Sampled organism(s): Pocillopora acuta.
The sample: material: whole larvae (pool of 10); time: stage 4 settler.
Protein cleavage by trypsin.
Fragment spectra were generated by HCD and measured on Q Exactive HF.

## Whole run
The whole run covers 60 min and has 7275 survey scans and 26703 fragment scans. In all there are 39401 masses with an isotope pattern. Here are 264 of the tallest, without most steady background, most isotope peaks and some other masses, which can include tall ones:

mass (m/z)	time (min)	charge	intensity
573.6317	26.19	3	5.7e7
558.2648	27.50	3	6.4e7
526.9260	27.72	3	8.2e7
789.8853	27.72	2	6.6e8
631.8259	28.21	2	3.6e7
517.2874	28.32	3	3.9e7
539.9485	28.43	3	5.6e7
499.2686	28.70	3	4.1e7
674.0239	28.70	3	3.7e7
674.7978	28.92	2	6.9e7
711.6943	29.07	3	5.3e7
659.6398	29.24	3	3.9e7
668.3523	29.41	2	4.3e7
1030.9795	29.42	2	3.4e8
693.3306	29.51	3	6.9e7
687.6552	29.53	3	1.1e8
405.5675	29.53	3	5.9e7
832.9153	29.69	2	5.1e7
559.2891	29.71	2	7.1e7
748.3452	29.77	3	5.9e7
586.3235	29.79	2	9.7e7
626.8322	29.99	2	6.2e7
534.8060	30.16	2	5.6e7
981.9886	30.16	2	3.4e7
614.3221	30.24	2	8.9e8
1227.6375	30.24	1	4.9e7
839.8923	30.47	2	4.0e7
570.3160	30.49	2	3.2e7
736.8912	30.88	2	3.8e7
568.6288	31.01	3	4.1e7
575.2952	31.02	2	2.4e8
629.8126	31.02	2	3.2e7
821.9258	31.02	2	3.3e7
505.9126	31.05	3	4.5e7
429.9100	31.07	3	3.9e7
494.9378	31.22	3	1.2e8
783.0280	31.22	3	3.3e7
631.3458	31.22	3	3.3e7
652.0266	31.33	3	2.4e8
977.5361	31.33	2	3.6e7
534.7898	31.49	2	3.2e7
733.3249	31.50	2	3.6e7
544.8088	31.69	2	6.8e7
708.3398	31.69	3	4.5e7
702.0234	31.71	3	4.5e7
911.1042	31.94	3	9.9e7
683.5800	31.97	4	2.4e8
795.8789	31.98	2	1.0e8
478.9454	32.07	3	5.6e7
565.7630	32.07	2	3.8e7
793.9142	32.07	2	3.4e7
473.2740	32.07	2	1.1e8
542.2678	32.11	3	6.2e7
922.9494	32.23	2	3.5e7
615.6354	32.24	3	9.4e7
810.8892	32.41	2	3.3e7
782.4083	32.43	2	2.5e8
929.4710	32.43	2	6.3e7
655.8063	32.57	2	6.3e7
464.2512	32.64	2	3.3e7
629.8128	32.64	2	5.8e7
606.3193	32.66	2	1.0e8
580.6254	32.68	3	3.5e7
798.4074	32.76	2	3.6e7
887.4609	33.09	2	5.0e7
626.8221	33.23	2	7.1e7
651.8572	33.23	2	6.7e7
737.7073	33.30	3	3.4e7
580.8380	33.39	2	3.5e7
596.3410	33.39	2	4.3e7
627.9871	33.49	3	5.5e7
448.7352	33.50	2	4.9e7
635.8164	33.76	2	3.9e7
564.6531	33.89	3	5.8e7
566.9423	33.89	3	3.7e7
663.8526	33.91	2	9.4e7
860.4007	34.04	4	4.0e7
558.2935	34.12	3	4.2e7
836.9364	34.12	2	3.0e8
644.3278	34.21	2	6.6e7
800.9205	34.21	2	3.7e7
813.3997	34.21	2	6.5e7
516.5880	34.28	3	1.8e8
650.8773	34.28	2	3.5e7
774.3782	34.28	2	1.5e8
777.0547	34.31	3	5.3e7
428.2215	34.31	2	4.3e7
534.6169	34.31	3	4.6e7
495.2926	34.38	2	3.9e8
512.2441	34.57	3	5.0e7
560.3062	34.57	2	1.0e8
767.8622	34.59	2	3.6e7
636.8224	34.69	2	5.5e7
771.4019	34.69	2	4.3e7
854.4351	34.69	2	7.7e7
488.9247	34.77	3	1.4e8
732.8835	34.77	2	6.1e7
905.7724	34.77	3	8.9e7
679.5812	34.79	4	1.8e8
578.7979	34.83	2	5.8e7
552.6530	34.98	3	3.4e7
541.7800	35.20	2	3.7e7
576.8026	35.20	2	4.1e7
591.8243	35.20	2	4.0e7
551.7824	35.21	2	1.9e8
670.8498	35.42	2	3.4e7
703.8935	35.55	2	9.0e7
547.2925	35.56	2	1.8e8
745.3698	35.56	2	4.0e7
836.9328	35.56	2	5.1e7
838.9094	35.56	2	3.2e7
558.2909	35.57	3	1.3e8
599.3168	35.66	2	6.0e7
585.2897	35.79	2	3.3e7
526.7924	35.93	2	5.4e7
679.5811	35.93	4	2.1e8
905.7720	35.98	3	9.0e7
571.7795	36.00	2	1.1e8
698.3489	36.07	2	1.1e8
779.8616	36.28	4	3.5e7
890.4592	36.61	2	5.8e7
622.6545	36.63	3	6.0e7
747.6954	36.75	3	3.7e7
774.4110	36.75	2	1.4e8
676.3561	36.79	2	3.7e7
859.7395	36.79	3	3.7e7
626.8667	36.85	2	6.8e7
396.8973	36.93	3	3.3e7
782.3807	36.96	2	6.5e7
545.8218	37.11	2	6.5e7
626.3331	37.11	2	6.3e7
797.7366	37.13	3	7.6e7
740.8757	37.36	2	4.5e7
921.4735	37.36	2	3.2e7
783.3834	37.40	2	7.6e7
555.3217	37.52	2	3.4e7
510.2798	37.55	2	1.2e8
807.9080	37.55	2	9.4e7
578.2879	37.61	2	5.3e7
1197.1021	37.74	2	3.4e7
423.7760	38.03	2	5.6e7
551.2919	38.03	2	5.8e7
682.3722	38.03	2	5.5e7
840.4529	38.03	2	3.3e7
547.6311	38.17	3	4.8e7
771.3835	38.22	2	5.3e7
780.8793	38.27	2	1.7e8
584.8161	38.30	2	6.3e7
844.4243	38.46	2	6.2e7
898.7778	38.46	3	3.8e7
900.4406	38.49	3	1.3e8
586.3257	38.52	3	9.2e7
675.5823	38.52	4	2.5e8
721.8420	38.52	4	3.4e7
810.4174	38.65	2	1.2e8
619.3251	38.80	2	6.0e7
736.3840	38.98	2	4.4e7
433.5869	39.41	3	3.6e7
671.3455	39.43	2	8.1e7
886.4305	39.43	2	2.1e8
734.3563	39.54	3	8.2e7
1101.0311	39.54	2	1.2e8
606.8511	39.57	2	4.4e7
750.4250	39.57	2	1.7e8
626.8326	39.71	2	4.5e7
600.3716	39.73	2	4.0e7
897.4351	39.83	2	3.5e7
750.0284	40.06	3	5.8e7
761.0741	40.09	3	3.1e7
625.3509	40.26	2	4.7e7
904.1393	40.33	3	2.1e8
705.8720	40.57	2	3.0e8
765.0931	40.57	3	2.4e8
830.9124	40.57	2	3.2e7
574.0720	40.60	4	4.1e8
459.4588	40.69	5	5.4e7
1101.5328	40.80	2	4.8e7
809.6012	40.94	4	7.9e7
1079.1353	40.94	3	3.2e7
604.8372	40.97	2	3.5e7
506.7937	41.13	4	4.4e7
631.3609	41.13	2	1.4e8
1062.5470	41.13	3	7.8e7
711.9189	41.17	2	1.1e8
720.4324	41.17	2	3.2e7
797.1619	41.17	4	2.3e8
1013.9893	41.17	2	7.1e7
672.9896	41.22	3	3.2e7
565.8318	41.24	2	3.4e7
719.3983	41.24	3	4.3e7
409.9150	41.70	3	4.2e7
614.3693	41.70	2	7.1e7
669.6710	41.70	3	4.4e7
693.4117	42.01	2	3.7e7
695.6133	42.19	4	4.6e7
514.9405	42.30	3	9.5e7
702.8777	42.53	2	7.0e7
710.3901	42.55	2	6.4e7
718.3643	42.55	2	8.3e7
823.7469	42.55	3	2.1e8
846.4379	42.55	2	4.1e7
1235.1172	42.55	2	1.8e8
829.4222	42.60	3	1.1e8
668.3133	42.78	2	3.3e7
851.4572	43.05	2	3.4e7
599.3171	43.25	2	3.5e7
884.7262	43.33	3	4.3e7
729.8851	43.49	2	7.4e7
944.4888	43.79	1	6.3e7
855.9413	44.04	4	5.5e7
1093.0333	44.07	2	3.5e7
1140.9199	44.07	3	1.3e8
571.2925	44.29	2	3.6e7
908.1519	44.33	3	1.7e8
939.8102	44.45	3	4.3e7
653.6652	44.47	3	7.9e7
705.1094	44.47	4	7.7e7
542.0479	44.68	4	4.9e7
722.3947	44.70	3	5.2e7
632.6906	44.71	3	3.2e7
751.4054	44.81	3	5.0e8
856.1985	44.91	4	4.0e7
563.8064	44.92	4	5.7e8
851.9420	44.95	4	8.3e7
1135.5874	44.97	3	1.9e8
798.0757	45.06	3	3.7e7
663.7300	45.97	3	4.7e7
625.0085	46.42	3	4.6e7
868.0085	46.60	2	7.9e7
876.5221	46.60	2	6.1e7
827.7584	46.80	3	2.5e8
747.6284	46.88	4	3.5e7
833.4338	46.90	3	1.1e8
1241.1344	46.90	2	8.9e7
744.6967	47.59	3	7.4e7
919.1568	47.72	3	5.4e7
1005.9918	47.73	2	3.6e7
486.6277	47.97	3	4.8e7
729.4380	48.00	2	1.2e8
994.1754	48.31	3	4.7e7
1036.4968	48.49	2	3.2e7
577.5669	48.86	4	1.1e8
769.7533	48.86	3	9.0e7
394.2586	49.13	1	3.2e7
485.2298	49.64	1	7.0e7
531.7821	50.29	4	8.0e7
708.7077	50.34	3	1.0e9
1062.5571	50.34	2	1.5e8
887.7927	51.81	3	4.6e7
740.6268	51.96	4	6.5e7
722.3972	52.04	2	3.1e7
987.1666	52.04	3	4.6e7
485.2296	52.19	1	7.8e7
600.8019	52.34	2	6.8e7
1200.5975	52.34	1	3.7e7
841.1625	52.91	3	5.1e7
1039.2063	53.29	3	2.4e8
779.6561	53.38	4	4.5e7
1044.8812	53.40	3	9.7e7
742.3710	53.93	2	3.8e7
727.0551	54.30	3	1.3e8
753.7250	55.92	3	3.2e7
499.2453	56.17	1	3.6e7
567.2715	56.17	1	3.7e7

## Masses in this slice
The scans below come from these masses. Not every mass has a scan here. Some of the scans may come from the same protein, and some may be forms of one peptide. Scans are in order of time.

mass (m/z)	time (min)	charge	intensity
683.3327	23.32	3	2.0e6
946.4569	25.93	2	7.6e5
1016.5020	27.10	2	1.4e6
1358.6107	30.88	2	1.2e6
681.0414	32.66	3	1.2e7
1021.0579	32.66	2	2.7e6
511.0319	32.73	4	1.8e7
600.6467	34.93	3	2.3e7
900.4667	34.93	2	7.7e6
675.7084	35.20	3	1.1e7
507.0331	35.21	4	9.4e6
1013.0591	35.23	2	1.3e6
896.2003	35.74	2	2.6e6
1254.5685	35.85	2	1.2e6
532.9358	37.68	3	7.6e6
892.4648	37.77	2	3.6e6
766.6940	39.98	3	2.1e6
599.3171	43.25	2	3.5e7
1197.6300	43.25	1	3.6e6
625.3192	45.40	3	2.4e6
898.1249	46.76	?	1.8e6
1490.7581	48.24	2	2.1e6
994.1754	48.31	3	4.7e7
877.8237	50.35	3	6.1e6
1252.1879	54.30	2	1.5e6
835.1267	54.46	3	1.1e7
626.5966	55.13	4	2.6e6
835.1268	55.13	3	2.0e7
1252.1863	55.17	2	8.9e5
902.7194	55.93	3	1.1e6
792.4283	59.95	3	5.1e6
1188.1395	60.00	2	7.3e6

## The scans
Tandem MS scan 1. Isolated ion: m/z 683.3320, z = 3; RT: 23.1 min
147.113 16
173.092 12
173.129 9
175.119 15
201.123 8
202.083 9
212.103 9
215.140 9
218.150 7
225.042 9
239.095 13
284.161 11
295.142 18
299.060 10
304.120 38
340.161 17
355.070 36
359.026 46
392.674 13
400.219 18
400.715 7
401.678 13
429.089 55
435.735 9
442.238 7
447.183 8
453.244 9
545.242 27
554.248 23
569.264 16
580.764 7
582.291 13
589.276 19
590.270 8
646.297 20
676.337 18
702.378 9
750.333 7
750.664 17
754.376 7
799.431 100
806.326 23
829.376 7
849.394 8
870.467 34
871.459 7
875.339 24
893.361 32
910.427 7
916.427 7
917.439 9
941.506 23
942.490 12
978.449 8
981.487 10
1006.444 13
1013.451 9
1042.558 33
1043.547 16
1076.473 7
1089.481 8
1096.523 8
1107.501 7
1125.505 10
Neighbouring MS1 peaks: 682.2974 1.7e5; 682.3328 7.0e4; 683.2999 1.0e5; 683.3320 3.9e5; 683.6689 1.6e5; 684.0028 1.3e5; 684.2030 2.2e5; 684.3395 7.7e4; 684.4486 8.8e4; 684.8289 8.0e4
What each peak is: y1 147.113, internal-TA 173.092, y2-NH3 201.123, internal-PN 212.103, internal-IT 215.140, y2 218.150, b5(2+) 295.142, internal-PNQ 340.161, y7(2+) 400.219, y8(2+) 435.735, b4 442.238, b8(2+) 447.183, internal-PNQI 453.244, b10-H2O(2+) 545.242, b10(2+) 554.248, b11-H2O(2+) 580.764, internal-PNQIE 582.291, b5 589.276, b6 646.297, y6 702.378, y7 799.431, b7 806.326, y8 870.467, b8 893.361, y9 941.506, a9 978.449, b9 1006.444, y10 1042.558, b10-H2O 1089.481, b10 1107.501
Candidates: {"RGDLM(+15.99)GC(+57.02)SITAAPNQIEAK": 0.99}

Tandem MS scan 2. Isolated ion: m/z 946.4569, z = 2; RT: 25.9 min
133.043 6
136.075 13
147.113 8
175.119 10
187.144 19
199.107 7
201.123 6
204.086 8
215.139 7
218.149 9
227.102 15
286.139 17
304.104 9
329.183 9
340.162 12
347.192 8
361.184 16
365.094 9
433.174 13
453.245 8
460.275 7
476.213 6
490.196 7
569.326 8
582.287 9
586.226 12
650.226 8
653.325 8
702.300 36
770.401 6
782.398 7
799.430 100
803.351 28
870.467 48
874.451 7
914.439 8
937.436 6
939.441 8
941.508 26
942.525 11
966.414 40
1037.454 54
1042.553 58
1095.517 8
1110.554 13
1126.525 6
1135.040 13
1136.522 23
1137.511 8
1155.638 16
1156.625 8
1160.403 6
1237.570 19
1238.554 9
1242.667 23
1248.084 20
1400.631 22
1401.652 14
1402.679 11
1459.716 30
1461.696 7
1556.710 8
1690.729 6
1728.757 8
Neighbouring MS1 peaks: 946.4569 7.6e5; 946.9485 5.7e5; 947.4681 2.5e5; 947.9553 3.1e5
Relative to scan 1, the neutral mass is about 156.07 Da lighter. Shared peaks include scan 1's y1, y2, y7, y8, y9 and y10.
What each peak is: imm C(cam) 133.043, y1 147.113, internal-IT-CO 187.144, y2-NH3 201.123, internal-IT 215.139, y2 218.149, b3 286.139, y3-H2O 329.183, internal-PNQ 340.162, y3 347.192, internal-M(+15.99)GC(+57.02) 365.094, b4 433.174, internal-PNQI 453.245, y4 460.275, b5 490.196, internal-PNQIE 582.287, b6-CH4SO 586.226, b6 650.226, internal-PNQIEA 653.325, y7-NH3 782.398, y7 799.430, y8 870.467, precursor-H2O(2+) 937.436, y9 941.508, y10 1042.553, b12-CH4SO 1126.525, y11 1155.638, y12 1242.667, y14 1459.716, b17-NH3 1728.757
Candidates: {"GDLM(+15.99)GC(+57.02)SITAAPNQIEAK": 0.90}

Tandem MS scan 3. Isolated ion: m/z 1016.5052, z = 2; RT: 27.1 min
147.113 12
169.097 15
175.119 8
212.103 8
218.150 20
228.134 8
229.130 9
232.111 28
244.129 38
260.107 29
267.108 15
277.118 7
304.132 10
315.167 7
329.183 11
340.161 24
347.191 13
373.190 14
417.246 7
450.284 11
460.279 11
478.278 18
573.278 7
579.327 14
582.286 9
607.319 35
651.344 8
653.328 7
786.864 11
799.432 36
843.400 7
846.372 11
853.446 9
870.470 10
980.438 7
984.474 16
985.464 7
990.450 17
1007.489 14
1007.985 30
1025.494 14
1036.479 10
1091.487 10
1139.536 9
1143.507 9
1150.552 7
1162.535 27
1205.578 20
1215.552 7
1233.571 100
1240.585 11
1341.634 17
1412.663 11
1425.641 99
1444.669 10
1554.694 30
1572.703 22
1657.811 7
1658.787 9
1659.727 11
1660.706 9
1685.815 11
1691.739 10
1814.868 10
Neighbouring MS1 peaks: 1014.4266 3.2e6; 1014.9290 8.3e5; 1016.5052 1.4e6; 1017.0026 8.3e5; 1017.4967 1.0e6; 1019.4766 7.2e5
Against scan 1, the neutral mass is about 15.98 Da lighter. Recurring here: that scan's y1, y2, y7 and y8. Shifted by that mass: that scan's b9 to 990.450.
What each peak is: y1 147.113, internal-AP 169.097, internal-PN 212.103, y2 218.150, internal-TAA 244.129, y3-H2O 329.183, internal-PNQ 340.161, y3 347.191, y4 460.279, b5 573.278, internal-PNQIE 582.286, internal-PNQIEA 653.328, b15(2+) 786.864, y7 799.432, b16(2+) 843.400, y8-NH3 853.446, y8 870.470, b9 990.450, precursor-H2O(2+) 1007.489, precursor-NH3(2+) 1007.985, b10 1091.487, b11 1162.535, a12 1205.578, b12-H2O 1215.552, b12 1233.571, b14 1444.669, b15-H2O 1554.694, b15 1572.703, a16 1657.811, b16 1685.815, b17 1814.868
Candidates: {"RGDLMGC(+57.02)SITAAPNQIEAK": 0.99}

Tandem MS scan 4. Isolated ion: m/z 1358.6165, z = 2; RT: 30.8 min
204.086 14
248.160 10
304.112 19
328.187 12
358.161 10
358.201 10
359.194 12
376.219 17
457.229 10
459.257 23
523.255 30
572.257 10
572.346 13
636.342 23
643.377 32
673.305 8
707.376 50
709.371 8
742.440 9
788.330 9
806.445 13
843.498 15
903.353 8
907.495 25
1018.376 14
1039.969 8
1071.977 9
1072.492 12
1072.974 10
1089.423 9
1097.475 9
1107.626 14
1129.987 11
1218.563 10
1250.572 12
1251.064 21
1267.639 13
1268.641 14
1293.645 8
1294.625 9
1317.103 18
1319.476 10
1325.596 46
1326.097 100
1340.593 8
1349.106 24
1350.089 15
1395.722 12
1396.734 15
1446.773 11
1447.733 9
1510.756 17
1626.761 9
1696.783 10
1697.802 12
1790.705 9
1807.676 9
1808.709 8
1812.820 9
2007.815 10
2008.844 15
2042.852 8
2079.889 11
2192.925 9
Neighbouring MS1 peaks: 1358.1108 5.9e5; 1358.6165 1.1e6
What each peak is: y2 248.160, b3 328.187, internal-DLE 358.161, y3-NH3 359.194, y3 376.219, b4 457.229, y4-CH4SO 459.257, y4 523.255, b5 572.257, y5 636.342, y6-CH4SO 643.377, b6 673.305, y6 707.376, b7 788.330, y7 806.445, y8-CH4SO 843.498, b8 903.353, y8 907.495, b9 1018.376, y19(2+) 1071.977, b10 1089.423, y11 1267.639, y11 13C 1268.641, b12 1319.476, y12 1395.722, y12 13C 1396.734, y13 1510.756, b16-NH3 1790.705, b18 2007.815
Candidates: {"VDLEDTDDDADDKC(+57.02)SLTVALM(+15.99)QTK as its M+2 isotope": 0.99}

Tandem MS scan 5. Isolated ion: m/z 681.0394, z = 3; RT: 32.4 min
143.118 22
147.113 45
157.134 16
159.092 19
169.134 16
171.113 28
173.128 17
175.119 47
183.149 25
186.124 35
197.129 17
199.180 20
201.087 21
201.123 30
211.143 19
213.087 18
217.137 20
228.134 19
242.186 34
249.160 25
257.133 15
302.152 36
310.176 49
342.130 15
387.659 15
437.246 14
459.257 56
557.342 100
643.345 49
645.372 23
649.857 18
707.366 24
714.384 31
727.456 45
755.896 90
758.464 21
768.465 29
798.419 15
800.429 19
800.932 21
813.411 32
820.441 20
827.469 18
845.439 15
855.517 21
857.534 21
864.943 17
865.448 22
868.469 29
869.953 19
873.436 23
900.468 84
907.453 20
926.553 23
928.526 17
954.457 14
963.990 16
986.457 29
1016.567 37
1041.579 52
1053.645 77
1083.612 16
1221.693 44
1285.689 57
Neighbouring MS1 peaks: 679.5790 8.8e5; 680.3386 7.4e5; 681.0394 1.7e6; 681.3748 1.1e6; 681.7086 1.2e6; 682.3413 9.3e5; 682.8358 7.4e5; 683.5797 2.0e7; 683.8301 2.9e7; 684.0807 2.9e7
What each peak is: y1 147.113, b2 242.186, y2 310.176, y11(2+) 643.345, y6 714.384, y14(2+) 800.429, b15-H2O(2+) 800.932, y7 827.469, y15(2+) 864.943, y15(2+) 13C 865.448, y16-CH4SO(2+) 868.469, y16(2+) 900.468, y8 928.526, y11-CH4SO 1221.693, y11 1285.689
Candidates: {"LKAEEGKPM(+15.99)LTIGFSIYK": 0.99}

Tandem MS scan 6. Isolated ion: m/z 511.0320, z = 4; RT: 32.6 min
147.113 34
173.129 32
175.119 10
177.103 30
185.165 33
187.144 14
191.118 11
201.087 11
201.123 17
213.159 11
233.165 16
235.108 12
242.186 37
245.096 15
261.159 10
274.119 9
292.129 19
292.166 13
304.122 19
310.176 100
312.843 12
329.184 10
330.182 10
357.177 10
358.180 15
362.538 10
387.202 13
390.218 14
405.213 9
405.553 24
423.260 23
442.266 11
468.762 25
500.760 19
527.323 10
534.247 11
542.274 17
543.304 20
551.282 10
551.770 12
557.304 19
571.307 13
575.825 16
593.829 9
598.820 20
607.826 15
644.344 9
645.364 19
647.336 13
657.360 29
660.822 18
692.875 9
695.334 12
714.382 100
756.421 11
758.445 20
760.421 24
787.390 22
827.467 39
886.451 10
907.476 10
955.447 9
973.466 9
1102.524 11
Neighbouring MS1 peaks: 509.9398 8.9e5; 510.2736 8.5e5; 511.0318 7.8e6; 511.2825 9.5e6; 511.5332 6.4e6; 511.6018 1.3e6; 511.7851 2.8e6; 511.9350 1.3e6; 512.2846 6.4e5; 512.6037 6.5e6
The same neutral mass as scan 5, in a different charge state and at about the same time. Recurring here: scan 5's b2, y1, y2, y6 and y7.
What each peak is: y1 147.113, internal-SI-CO 173.129, internal-AE 201.087, internal-SI 201.123, internal-FS 235.108, b2 242.186, internal-PM(+15.99) 245.096, internal-GFS-H2O 274.119, internal-GFS 292.129, y2-H2O 292.166, y2 310.176, y5(2+) 329.184, internal-PM(+15.99)L 358.180, internal-IGFS 405.213, b11(3+) 405.553, y3 423.260, b4 442.266, b9(2+) 500.760, b10(2+) 557.304, b5 571.307, b11-H2O(2+) 598.820, b11(2+) 607.826, y5 657.360, b13(2+) 692.875, y6 714.382, b7 756.421, y7 827.467
Candidates: {"LKAEEGKPM(+15.99)LTIGFSIYK": 0.99}

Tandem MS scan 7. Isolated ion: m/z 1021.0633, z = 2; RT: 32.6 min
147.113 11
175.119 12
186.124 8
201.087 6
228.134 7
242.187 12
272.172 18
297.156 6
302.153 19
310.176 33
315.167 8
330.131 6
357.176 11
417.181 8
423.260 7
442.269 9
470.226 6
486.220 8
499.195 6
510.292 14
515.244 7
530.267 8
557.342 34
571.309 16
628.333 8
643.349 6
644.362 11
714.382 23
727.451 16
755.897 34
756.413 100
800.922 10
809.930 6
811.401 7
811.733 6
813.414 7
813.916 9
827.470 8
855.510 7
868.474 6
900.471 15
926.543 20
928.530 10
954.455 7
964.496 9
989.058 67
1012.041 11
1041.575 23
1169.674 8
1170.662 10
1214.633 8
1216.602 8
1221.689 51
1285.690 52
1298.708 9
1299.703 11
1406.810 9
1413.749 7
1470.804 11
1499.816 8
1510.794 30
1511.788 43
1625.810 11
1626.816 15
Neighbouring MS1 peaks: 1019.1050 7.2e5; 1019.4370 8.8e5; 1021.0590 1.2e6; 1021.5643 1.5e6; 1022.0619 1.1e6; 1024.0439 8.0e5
The same neutral mass as scan 6, in a different charge state and at about the same time. The peaks in common include that scan's b2, b4, b5, y1, y2, y3, y6 and y7.
What each peak is: y1 147.113, b2 242.187, internal-EGK-H2O 297.156, y2 310.176, internal-EGK 315.167, internal-AEE 330.131, y3 423.260, b4 442.269, y4 510.292, b5 571.309, b6 628.333, y11(2+) 643.349, y6 714.382, b15-H2O(2+) 800.922, b15(2+) 809.930, y7 827.470, y16(2+) 900.471, precursor-CH4SO(2+) 989.058, precursor-H2O(2+) 1012.041, b11 1214.633, y11-CH4SO 1221.689, y11 1285.690, y13-CH4SO 1406.810, y13 1470.804
Candidates: {"LKAEEGKPM(+15.99)LTIGFSIYK": 0.90}

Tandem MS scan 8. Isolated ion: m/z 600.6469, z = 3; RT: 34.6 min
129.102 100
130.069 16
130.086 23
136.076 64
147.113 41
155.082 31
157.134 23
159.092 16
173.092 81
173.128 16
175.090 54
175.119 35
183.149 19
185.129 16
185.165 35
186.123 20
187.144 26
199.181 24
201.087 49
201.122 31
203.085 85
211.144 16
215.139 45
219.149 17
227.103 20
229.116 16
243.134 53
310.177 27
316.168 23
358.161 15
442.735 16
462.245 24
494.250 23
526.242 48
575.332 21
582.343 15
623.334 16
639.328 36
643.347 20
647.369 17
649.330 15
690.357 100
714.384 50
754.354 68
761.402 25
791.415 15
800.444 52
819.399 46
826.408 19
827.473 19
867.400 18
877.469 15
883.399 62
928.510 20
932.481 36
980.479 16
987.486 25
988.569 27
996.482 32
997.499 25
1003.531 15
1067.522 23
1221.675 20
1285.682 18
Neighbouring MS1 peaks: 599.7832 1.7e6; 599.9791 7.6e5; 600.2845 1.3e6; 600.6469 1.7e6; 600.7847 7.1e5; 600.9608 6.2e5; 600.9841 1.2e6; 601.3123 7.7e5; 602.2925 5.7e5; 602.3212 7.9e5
Compared with scan 5, this peptide measures about 241.18 Da lighter. The peaks in common include that scan's y1, y2, y6, y7, y8, y11 and y11(2+).
What each peak is: y1-H2O 129.102, y1-NH3 130.086, imm Y 136.076, y1 147.113, a2 173.092, b2 201.087, y2 310.177, y11(2+) 643.347, y6 714.384, y14-H2O(2+) 791.415, y7 827.473, y8 928.510, y11 1285.682
Candidates: {"AEEGKPM(+15.99)LTIGFSIYK": 0.90}

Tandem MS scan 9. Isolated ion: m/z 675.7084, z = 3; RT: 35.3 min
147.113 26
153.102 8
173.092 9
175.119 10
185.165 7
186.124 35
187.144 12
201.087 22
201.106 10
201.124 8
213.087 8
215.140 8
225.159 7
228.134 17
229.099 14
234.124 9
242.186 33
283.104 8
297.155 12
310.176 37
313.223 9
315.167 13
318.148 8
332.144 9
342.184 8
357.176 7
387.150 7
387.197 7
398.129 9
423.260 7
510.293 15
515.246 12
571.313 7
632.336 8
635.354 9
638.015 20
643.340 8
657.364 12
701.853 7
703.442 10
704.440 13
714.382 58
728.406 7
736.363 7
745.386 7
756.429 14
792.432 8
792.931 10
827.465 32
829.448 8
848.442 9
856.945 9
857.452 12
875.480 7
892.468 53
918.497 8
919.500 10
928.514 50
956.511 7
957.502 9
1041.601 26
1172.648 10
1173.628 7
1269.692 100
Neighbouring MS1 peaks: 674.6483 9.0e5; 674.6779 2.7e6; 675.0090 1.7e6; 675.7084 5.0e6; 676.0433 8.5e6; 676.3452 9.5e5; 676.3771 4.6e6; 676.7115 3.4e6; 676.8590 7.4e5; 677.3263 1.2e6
Compared with scan 5, the neutral mass is about 15.99 Da lighter. Recurring here: scan 5's b2, y1, y2, y6, y7 and y8. Moved by the same mass, divided by the ion's charge: that scan's y11 to 1269.692, y11(2+) to 635.354, y14(2+) to 792.432, y15(2+) to 856.945, y16(2+) to 892.468.
What each peak is: y1 147.113, internal-AE-CO 173.092, internal-GK 186.124, internal-LT-CO 187.144, internal-AE 201.087, internal-PM-CO 201.106, internal-SI 201.124, internal-LT 215.140, b2-NH3 225.159, internal-PM 229.099, b2 242.186, internal-EGK-H2O 297.155, y2 310.176, b3 313.223, internal-EGK 315.167, internal-PML 342.184, internal-AEEG 387.150, y3 423.260, y4 510.293, b5 571.313, y11(2+) 635.354, y17(3+) 638.015, y5 657.364, y6 714.382, b7 756.429, y14(2+) 792.432, b15-H2O(2+) 792.931, y7 827.465, y15-NH3(2+) 848.442, y15(2+) 856.945, y15(2+) 13C 857.452, y16(2+) 892.468, y8 928.514, y17(2+) 956.511, y9 1041.601, y10 1172.648, y11 1269.692
Candidates: {"LKAEEGKPMLTIGFSIYK": 0.99}

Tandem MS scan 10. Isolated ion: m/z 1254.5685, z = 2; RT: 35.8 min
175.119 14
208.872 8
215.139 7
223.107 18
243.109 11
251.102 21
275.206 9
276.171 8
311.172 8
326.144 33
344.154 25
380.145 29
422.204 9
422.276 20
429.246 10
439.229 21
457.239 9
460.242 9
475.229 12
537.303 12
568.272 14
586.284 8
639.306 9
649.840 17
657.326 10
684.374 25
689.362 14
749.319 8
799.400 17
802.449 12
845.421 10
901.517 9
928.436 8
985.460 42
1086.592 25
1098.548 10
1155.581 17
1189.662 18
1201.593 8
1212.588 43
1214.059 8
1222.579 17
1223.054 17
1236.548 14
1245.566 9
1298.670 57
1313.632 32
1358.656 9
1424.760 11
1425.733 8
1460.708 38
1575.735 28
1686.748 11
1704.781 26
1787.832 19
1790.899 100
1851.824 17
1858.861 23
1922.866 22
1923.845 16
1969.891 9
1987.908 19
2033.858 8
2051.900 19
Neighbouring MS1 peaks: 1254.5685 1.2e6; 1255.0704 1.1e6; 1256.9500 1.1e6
What each peak is: internal-TI 215.139, b3 243.109, y2 275.206, internal-FK 276.171, b4-H2O 326.144, b4 344.154, y3 422.276, a5 429.246, b5-H2O 439.229, b5 457.239, y4 537.303, b6-H2O 568.272, b6 586.284, b7-H2O 639.306, b7 657.326, y5 684.374, y6 799.400, y7 928.436, y8 985.460, y9 1098.548, y10 1155.581, y11 1212.588, precursor-H2O(2+) 1245.566, y12 1313.632, y13 1460.708, y14 1575.735, y15-H2O 1686.748, y15 1704.781, y16 1851.824, y17-CH4SO 1858.861, y17 1922.866, y18-H2O 2033.858, y18 2051.900
Candidates: {"GGQTIEAM(+15.99)EDFTGGLGEDFDFKK": 0.99}

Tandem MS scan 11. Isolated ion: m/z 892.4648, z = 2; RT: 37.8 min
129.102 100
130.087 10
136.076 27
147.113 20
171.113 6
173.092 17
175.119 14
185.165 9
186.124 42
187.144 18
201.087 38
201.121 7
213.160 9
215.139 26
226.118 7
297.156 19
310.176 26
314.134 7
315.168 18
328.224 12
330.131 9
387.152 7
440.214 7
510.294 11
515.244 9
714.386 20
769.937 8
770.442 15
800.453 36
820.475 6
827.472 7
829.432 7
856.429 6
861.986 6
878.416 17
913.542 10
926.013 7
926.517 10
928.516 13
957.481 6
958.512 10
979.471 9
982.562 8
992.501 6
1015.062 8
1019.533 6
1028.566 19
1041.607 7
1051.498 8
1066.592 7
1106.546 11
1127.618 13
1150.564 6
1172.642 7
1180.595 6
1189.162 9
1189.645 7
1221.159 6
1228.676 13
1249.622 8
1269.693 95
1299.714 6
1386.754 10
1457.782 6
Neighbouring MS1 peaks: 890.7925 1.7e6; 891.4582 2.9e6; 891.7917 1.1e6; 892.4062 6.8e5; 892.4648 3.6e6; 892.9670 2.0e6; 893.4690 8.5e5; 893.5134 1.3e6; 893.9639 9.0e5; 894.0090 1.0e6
Against scan 8, the neutral mass is about 16.00 Da lighter. Recurring here: scan 8's b2, y1, y2, y6, y7 and y8. Shifted by that mass: that scan's y11 to 1269.693.
What each peak is: y1-H2O 129.102, y1-NH3 130.087, imm Y 136.076, y1 147.113, a2 173.092, b2 201.087, internal-EGK-H2O 297.156, y2 310.176, internal-EGK 315.168, internal-LTI 328.224, b3 330.131, b4 387.152, y4 510.294, b5 515.244, y6 714.386, y7 827.472, b8 856.429, y8 928.516, b9 957.481, y9 1041.607, y10 1172.642, y11 1269.693
Candidates: {"AEEGKPMLTIGFSIYK": 0.99}

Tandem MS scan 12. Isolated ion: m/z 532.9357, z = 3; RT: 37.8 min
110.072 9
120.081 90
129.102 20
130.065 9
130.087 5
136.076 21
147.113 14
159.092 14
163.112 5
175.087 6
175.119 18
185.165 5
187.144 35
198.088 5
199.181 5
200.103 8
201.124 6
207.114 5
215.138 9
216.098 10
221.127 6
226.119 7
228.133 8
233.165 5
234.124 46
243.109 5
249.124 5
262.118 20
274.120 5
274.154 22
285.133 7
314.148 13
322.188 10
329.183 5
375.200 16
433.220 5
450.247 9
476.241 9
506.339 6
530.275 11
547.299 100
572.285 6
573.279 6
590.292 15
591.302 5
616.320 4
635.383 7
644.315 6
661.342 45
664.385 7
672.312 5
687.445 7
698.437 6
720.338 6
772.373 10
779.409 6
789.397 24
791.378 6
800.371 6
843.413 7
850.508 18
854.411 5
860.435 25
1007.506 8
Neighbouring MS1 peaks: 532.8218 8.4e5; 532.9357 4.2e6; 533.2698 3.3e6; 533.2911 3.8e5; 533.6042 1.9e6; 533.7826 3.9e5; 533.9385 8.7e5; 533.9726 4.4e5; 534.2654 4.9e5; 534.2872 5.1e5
What each peak is: imm F 120.081, y1 175.119, internal-NT-H2O 198.088, internal-AQ 200.103, internal-NT 216.098, internal-TF-CO 221.127, internal-PQ 226.119, internal-LN 228.133, a2 234.124, internal-QN 243.109, internal-TF 249.124, b2 262.118, y4(2+) 274.154, internal-AQN 314.148, y2 322.188, internal-LNT 329.183, b3 375.200, y3-NH3 433.220, y3 450.247, y4-NH3 530.275, y4 547.299, b5-H2O 572.285, b5 590.292, y5-NH3 644.315, y5 661.342, b6-NH3 720.338, y6-NH3 772.373, y6 789.397, b7-NH3 791.378, y7-NH3 843.413, y7 860.435, y8 1007.506
Candidates: {"NFLNTFAQNPQFR": 0.99}

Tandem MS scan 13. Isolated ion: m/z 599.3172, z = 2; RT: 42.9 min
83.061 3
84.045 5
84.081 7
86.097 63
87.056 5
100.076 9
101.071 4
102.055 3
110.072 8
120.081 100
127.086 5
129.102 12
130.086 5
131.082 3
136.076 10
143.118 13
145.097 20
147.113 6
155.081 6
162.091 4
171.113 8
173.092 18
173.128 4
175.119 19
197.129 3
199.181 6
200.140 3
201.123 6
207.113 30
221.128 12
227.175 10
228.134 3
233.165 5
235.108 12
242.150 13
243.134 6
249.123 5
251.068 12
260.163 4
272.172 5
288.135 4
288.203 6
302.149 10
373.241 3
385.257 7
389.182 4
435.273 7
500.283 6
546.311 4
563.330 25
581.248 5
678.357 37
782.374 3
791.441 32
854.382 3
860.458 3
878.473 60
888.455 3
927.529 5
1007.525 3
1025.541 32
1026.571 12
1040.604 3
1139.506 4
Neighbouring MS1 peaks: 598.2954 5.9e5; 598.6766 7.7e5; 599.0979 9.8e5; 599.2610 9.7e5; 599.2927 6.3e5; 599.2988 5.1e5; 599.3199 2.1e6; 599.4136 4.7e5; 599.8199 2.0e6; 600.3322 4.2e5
What each peak is: imm Q-NH3 84.045, imm L/I 86.097, imm Q 101.071, imm F 120.081, a2 145.097, b2-H2O 155.081, b2 173.092, internal-SL-CO 173.128, y1 175.119, internal-SL 201.123, internal-FS-CO 207.113, internal-TF-CO 221.128, internal-FS 235.108, internal-TF 249.123, y2 288.203, b3-H2O 302.149, b4-H2O 389.182, y3 435.273, y4 563.330, y5 678.357, y6 791.441, y7-H2O 860.458, y7 878.473, y8-H2O 1007.525, y8 1025.541
Candidates: {"ATFSLDQFLR": 0.99}

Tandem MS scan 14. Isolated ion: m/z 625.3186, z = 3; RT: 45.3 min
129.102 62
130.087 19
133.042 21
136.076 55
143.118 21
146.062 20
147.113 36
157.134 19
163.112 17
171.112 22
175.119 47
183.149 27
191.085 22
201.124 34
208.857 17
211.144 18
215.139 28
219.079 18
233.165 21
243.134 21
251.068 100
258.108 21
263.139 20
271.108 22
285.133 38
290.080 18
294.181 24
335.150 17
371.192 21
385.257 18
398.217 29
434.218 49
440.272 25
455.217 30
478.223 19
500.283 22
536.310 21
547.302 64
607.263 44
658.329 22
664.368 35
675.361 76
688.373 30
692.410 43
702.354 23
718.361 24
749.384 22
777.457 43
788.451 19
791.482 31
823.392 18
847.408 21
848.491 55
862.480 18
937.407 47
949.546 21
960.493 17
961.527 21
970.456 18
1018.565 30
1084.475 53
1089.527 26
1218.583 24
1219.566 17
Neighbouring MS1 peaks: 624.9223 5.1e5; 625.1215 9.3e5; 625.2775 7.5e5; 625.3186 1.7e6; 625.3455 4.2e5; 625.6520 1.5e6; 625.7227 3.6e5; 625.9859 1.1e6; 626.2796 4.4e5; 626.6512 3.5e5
What each peak is: imm C(cam) 133.042, y1 175.119, y2 335.150, y3 434.218, y4 547.302, y5-NH3 658.329, y5 675.361, y6 788.451, b8 937.407, b9 1084.475
Candidates: {"KGTLC(+57.02)FDDFLQIVC(+57.02)R as its M+2 isotope": 0.90, "MSSTFIGNSTAIQELFK": 0.05}
More than one sequence is compatible with the scan.

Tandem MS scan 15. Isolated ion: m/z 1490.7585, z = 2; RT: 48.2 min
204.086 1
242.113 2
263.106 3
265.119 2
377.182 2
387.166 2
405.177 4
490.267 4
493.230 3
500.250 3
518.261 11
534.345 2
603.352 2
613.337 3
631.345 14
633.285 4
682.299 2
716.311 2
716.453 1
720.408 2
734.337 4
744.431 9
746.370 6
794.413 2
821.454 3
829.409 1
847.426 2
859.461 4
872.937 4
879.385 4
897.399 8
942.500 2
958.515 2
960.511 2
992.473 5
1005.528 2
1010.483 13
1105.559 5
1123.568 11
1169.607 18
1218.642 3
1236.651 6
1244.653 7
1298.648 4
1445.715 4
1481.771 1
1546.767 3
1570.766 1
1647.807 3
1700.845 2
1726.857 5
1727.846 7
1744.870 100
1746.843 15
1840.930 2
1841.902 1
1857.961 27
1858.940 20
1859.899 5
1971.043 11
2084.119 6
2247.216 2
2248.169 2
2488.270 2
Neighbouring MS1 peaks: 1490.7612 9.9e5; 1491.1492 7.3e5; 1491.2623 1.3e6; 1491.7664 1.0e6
What each peak is: internal-PGS 242.113, b2 265.119, internal-PGSY 405.177, b4 493.230, internal-PGSYL 518.261, y4 534.345, internal-PGSYLI 631.345, y6 720.408, b7 734.337, y7 821.454, y15(2+) 872.937, b8-H2O 879.385, b8 897.399, y8 958.515, b9-H2O 992.473, b9 1010.483, b10-H2O 1105.559, b10 1123.568, y10 1169.607, b11-H2O 1218.642, b11 1236.651, y22(2+) 1244.653, y11 1298.648, y12 1445.715, precursor-H2O(2+) 1481.771, y13 1546.767, y14 1647.807, y15-H2O 1726.857, y15-NH3 1727.846, y15 1744.870, y16-NH3 1840.930, y16 1857.961, y17 1971.043, y18 2084.119, y22 2488.270
Candidates: {"YTLDPGSYLIIPTTFEPNHTGEFIVR": 0.99}

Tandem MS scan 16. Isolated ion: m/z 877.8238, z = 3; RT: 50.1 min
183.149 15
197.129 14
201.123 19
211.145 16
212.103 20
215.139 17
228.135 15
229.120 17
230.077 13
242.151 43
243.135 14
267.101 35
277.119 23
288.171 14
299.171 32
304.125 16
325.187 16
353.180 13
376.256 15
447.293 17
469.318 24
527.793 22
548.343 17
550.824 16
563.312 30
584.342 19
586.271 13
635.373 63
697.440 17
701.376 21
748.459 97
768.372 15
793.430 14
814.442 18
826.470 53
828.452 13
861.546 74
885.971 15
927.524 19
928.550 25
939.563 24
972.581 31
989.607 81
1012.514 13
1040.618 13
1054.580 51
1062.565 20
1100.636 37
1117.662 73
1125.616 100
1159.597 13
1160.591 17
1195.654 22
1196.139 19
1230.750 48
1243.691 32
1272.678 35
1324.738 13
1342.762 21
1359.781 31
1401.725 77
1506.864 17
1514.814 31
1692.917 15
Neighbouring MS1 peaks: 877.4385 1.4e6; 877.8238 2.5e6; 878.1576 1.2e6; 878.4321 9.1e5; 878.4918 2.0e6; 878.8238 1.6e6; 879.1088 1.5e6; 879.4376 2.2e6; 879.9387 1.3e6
What each peak is: internal-LS 201.123, internal-LE-CO 215.139, internal-AGV 228.135, internal-DL 229.120, internal-LQ 242.151, internal-LE 243.135, internal-FE 277.119, y3 376.256, y4 447.293, b5 469.318, b10(2+) 527.793, y5 548.343, y10-NH3(2+) 550.824, b11(2+) 563.312, b6 584.342, y6 635.373, b13(2+) 701.376, y7 748.459, b8 826.470, y8 861.546, b16(2+) 885.971, b9 939.563, y9-NH3 972.581, y9 989.607, b10 1054.580, y10-NH3 1100.636, y10 1117.662, b11 1125.616, y22(2+) 1195.654, y11 1230.750, y23-NH3(2+) 1243.691, b12 1272.678, y12-NH3 1342.762, y12 1359.781, b13 1401.725, y13 1506.864, b14 1514.814, y15 1692.917
Candidates: {"KLAGVDLEIDAFELQQILSTATKK": 0.99}

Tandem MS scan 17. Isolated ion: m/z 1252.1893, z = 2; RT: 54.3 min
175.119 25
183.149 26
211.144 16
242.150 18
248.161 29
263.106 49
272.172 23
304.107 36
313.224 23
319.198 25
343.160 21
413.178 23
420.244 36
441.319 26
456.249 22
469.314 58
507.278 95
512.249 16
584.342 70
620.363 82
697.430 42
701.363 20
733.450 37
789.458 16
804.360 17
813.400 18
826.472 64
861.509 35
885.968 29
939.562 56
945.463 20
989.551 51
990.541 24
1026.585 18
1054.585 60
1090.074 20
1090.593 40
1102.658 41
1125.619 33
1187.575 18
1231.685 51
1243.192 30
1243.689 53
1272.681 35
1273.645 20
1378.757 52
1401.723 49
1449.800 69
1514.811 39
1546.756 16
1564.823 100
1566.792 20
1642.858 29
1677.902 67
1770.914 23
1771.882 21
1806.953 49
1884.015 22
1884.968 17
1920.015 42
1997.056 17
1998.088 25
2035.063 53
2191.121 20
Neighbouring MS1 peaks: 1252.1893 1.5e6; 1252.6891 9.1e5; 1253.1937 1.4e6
Against scan 16, the neutral mass is about 128.09 Da lighter. Recurring here: that scan's b9, b10, b11, b12, b13, b13(2+), b14 and b16(2+). Moved by the same mass: that scan's y6 to 507.278 (y5 here), y7 to 620.363 (y6 here), y8 to 733.450 (y7 here), y9 to 861.509 (y8 here), y11 to 1102.658 (y10 here).
What each peak is: internal-LQ 242.150, y2 248.161, b3 313.224, y3 319.198, internal-AGVD 343.160, y4 420.244, a5 441.319, b5 469.314, y5 507.278, b6 584.342, y6 620.363, b7 697.430, b13(2+) 701.363, y7 733.450, b8 826.472, y8 861.509, b16(2+) 885.968, b9 939.562, y9 989.551, b18-NH3(2+) 990.541, a10 1026.585, b10 1054.585, y10 1102.658, b11 1125.619, y11 1231.685, precursor-H2O(2+) 1243.192, precursor-NH3(2+) 1243.689, b12 1272.681, y12 1378.757, b13 1401.723, y13 1449.800, b14 1514.811, y14 1564.823, b15 1642.858, y15 1677.902, b16 1770.914, y16 1806.953, b17 1884.015, y17 1920.015, y18 2035.063, y20 2191.121
Candidates: {"KLAGVDLEIDAFELQQILSTATK": 0.99}

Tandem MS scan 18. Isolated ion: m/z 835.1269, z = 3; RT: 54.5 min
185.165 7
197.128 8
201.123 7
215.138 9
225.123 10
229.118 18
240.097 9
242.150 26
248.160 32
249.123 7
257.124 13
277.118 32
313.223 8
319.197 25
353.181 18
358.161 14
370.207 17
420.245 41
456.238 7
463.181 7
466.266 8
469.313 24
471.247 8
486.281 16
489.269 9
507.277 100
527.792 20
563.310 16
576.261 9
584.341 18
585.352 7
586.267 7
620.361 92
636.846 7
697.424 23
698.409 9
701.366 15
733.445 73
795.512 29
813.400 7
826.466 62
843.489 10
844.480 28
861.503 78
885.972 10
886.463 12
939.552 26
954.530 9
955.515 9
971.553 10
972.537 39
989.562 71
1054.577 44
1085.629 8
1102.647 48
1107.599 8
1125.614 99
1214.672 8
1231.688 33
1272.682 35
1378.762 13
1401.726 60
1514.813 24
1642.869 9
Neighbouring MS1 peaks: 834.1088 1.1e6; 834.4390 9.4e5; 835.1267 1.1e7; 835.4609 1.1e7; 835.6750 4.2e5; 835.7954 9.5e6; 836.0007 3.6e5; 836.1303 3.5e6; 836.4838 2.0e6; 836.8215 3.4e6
Same neutral mass as scan 17, in a different charge state and at about the same time. Shared peaks include scan 17's y5, y6, y7, y8, y9, y10, y11 and y12.
What each peak is: internal-LS 201.123, internal-DL 229.118, internal-LQ 242.150, y2 248.160, internal-FE-CO 249.123, internal-QQ 257.124, internal-FE 277.118, b3 313.223, y3 319.197, internal-DLE 358.161, internal-LQQ 370.207, y4 420.245, internal-DAFE 463.181, b5 469.313, internal-DLEI 471.247, y9-H2O(2+) 486.281, y5-H2O 489.269, y5 507.277, b10(2+) 527.792, b11(2+) 563.310, b6 584.341, y6 620.361, b12(2+) 636.846, b7 697.424, b13(2+) 701.366, y7 733.445, b8 826.466, y8-H2O 843.489, y8-NH3 844.480, y8 861.503, b16(2+) 885.972, b9 939.552, y9-H2O 971.553, y9-NH3 972.537, y9 989.562, b10 1054.577, y10-NH3 1085.629, y10 1102.647, b11-H2O 1107.599, b11 1125.614, y11-NH3 1214.672, y11 1231.688, b12 1272.682, y12 1378.762, b13 1401.726, b14 1514.813, b15 1642.869
Candidates: {"KLAGVDLEIDAFELQQILSTATK": 0.99}

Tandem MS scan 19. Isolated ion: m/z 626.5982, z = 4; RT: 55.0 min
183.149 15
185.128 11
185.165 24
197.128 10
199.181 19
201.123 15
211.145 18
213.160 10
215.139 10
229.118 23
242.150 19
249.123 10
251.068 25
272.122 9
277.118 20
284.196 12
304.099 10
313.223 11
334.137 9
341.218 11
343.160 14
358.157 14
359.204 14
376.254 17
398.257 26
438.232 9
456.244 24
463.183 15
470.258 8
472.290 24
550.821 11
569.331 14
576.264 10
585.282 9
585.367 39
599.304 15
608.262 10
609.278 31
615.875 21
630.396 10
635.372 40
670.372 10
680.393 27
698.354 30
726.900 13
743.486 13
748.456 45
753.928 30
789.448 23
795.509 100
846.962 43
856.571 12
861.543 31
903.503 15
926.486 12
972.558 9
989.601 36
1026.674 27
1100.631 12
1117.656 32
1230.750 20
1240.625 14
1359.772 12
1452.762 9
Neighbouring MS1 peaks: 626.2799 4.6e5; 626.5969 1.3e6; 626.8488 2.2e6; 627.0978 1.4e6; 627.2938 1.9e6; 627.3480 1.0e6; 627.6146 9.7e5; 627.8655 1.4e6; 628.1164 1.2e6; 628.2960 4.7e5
Compared with scan 16, this peptide measures about 128.09 Da lighter. The peaks in common include that scan's y3, y6, y7, y8, y9, y10, y11 and y12. Shifted by that mass: that scan's b6 to 456.244 (b5 here), b10 to 926.486 (b9 here).
What each peak is: b2 185.128, internal-LS 201.123, internal-DL 229.118, b3 242.150, internal-FE-CO 249.123, internal-GVD 272.122, internal-FE 277.118, a4 313.223, internal-DAF 334.137, b4 341.218, internal-AGVD 343.160, y3 376.254, b5-H2O 438.232, b5 456.244, internal-DAFE 463.183, y10-NH3(2+) 550.821, b6 569.331, y11(2+) 615.875, y6 635.372, y12(2+) 680.393, y7 748.456, y13(2+) 753.928, y14(2+) 789.448, y15(2+) 846.962, y8 861.543, y16(2+) 903.503, b9 926.486, y9 989.601, y10-NH3 1100.631, y10 1117.656, y11 1230.750, y12 1359.772
Candidates: {"LAGVDLEIDAFELQQILSTATKK": 0.99}

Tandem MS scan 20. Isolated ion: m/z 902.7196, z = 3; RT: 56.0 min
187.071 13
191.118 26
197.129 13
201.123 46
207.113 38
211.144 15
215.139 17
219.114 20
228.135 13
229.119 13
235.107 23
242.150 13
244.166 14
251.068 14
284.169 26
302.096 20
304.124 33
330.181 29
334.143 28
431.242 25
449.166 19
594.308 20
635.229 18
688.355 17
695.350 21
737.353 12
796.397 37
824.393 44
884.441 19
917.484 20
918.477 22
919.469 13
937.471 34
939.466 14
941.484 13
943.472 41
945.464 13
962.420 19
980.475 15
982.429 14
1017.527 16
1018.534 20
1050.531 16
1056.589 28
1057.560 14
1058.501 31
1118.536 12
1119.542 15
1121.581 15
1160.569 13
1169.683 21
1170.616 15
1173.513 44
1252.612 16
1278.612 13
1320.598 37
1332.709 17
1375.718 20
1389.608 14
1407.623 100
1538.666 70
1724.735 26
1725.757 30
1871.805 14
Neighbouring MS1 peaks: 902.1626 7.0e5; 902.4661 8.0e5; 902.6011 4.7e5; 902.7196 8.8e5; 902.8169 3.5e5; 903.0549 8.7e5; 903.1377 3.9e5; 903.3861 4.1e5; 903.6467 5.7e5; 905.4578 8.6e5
What each peak is: internal-AD 187.071, internal-FA-CO 191.118, b2 201.123, internal-SF-CO 207.113, internal-FA 219.114, internal-SF 235.107, y2 284.169, internal-ADD 302.096, b3-H2O 330.181, internal-FAD 334.143, y3 431.242, internal-FADD 449.166, y4 594.308, y5 695.350, y6 796.397, y7 943.472, b9 982.429, y8 1058.501, y9 1173.513, y10 1320.598, y11-H2O 1389.608, y11 1407.623, y12 1538.666, y13 1724.735, y14 1871.805
Candidates: {"LSFADDGEFWMSFDDFTTYFHK": 0.99}

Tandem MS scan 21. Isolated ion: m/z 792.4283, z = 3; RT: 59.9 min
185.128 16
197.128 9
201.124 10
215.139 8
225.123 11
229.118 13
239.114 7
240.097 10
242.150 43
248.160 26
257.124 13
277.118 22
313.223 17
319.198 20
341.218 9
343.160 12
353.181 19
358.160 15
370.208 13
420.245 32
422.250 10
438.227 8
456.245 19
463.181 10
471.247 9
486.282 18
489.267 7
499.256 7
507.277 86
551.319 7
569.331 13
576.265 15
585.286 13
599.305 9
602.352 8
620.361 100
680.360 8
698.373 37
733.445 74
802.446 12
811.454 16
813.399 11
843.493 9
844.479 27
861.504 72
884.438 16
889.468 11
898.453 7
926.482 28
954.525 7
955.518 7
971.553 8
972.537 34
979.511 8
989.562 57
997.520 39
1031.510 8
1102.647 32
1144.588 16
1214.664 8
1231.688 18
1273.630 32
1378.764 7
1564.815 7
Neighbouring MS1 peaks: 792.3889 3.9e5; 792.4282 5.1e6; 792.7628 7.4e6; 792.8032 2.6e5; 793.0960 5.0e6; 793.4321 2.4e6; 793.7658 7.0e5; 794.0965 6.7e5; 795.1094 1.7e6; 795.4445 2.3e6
Compared with scan 18, the neutral mass is about 128.10 Da lighter. Recurring here: that scan's y5, y6, y7, y8, y9, y10, y11 and y12. Shifted by that mass: scan 18's b3 to 185.128 (b2 here), b5 to 341.218 (b4 here), b6 to 456.245 (b5 here), b7 to 569.331 (b6 here), b8 to 698.373 (b7 here).
What each peak is: b2 185.128, internal-LS 201.124, internal-DL 229.118, b3 242.150, y2 248.160, internal-QQ 257.124, internal-FE 277.118, a4 313.223, y3 319.198, b4 341.218, internal-AGVD 343.160, internal-DLE 358.160, internal-LQQ 370.208, y4 420.245, y8-H2O(2+) 422.250, b5 456.245, internal-DAFE 463.181, internal-DLEI 471.247, y9-H2O(2+) 486.282, y5-H2O 489.267, y5 507.277, b6-H2O 551.319, b6 569.331, y6-H2O 602.352, y6 620.361, b7-H2O 680.360, b7 698.373, y7 733.445, b8 811.454, y8-H2O 843.493, y8-NH3 844.479, y8 861.504, b9 926.482, y9-H2O 971.553, y9-NH3 972.537, b10-H2O 979.511, y9 989.562, b10 997.520, y10 1102.647, b11 1144.588, y11-NH3 1214.664, y11 1231.688, b12 1273.630, y12 1378.764, y14 1564.815
Candidates: {"LAGVDLEIDAFELQQILSTATK": 0.99}

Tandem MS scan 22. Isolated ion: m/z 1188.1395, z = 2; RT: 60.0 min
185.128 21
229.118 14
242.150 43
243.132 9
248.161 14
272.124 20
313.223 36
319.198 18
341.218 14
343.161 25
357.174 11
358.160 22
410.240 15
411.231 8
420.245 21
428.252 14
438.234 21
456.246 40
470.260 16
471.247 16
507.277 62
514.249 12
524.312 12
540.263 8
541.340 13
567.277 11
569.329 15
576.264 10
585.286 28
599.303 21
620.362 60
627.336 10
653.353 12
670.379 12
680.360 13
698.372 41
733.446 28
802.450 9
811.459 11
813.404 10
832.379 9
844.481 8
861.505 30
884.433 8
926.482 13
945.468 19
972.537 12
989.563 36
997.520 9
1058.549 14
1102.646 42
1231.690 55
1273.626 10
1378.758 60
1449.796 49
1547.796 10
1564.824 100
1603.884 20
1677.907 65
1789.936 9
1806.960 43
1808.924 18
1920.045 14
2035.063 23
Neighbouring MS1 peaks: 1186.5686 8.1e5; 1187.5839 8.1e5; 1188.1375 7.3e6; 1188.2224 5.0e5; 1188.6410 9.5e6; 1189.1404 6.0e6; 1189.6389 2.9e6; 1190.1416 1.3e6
Same neutral mass as scan 21, in a different charge state and at about the same time. Recurring here: scan 21's y6, y7, y8, y9, y10, y11, y12 and y14.
What each peak is: b2 185.128, internal-DL 229.118, b3 242.150, y2 248.161, internal-GVD 272.124, a4 313.223, y3 319.198, b4 341.218, internal-AGVD 343.161, internal-DLE 358.160, y4 420.245, a5 428.252, b5-H2O 438.234, b5 456.246, internal-DLEI 471.247, y5 507.277, b6 569.329, y6 620.362, a7 670.379, b7-H2O 680.360, b7 698.372, y7 733.446, b8 811.459, y8-NH3 844.481, y8 861.505, b9 926.482, y9-NH3 972.537, y9 989.563, b10 997.520, y10 1102.646, y11 1231.690, b12 1273.626, y12 1378.758, y13 1449.796, y14-NH3 1547.796, y14 1564.824, y15 1677.907, y16-NH3 1789.936, y16 1806.960, y17 1920.045, y18 2035.063
Candidates: {"LAGVDLEIDAFELQQILSTATK": 0.99}

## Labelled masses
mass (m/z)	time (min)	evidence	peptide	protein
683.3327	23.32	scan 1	RGDLM(+15.99)GC(+57.02)SITAAPNQIEAK	Calpain catalytic domain-containing protein (A0A3M6TZA6)
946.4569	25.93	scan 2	GDLM(+15.99)GC(+57.02)SITAAPNQIEAK	Calpain catalytic domain-containing protein (A0A3M6TZA6)
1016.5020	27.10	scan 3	RGDLMGC(+57.02)SITAAPNQIEAK	Calpain catalytic domain-containing protein (A0A3M6TZA6)
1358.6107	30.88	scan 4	VDLEDTDDDADDKC(+57.02)SLTVALM(+15.99)QTK as its M+2 isotope	Calpain catalytic domain-containing protein (A0A3M6TZA6)
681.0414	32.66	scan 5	LKAEEGKPM(+15.99)LTIGFSIYK	Calpain catalytic domain-containing protein (A0A3M6TZA6)
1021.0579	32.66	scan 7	LKAEEGKPM(+15.99)LTIGFSIYK	Calpain catalytic domain-containing protein (A0A3M6TZA6)
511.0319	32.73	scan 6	LKAEEGKPM(+15.99)LTIGFSIYK	Calpain catalytic domain-containing protein (A0A3M6TZA6)
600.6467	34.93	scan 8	AEEGKPM(+15.99)LTIGFSIYK	Calpain catalytic domain-containing protein (A0A3M6TZA6)
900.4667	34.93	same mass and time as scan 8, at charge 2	AEEGKPM(+15.99)LTIGFSIYK	Calpain catalytic domain-containing protein (A0A3M6TZA6)
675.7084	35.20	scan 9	LKAEEGKPMLTIGFSIYK	Calpain catalytic domain-containing protein (A0A3M6TZA6)
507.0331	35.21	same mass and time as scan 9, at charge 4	LKAEEGKPMLTIGFSIYK	Calpain catalytic domain-containing protein (A0A3M6TZA6)
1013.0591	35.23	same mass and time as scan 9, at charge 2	LKAEEGKPMLTIGFSIYK	Calpain catalytic domain-containing protein (A0A3M6TZA6)
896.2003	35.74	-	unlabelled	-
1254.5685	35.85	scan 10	GGQTIEAM(+15.99)EDFTGGLGEDFDFKK	Calpain catalytic domain-containing protein (A0A3M6TZA6)
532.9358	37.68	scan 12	NFLNTFAQNPQFR	Calpain catalytic domain-containing protein (A0A3M6TZA6)
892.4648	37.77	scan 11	AEEGKPMLTIGFSIYK	Calpain catalytic domain-containing protein (A0A3M6TZA6)
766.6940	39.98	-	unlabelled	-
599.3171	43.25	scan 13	ATFSLDQFLR	Calpain catalytic domain-containing protein (A0A3M6TZA6)
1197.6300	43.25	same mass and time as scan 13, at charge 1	ATFSLDQFLR	Calpain catalytic domain-containing protein (A0A3M6TZA6)
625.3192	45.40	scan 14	KGTLC(+57.02)FDDFLQIVC(+57.02)R as its M+2 isotope	Calpain catalytic domain-containing protein (A0A3M6TZA6)
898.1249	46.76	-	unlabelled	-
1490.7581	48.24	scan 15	YTLDPGSYLIIPTTFEPNHTGEFIVR	Calpain catalytic domain-containing protein (A0A3M6TZA6)
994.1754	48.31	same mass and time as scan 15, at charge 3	YTLDPGSYLIIPTTFEPNHTGEFIVR	Calpain catalytic domain-containing protein (A0A3M6TZA6)
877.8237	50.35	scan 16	KLAGVDLEIDAFELQQILSTATKK	Calpain catalytic domain-containing protein (A0A3M6TZA6)
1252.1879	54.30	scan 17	KLAGVDLEIDAFELQQILSTATK	Calpain catalytic domain-containing protein (A0A3M6TZA6)
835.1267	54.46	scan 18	KLAGVDLEIDAFELQQILSTATK	Calpain catalytic domain-containing protein (A0A3M6TZA6)
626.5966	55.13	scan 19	LAGVDLEIDAFELQQILSTATKK	Calpain catalytic domain-containing protein (A0A3M6TZA6)
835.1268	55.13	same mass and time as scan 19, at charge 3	LAGVDLEIDAFELQQILSTATKK	Calpain catalytic domain-containing protein (A0A3M6TZA6)
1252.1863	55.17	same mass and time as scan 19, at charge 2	LAGVDLEIDAFELQQILSTATKK	Calpain catalytic domain-containing protein (A0A3M6TZA6)
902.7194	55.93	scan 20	LSFADDGEFWMSFDDFTTYFHK	Calpain catalytic domain-containing protein (A0A3M6TZA6)
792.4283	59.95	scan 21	LAGVDLEIDAFELQQILSTATK	Calpain catalytic domain-containing protein (A0A3M6TZA6)
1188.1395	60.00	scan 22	LAGVDLEIDAFELQQILSTATK	Calpain catalytic domain-containing protein (A0A3M6TZA6)

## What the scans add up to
- Scans 1, 2, 3, 4, 5, 6, 7, 8, 9, 10, 11, 12, 13, 14, 15, 16, 17, 18, 19, 20, 21 and 22: 15 peptides of Calpain catalytic domain-containing protein (pdam_00019720, A0A3M6TZA6, Pocillopora damicornis). These scans cover residues 181-203, 223-241, 306-327, 366-402, 406-423, 461-486, 536-559, 613-627 and 645-654 of its 659 residues.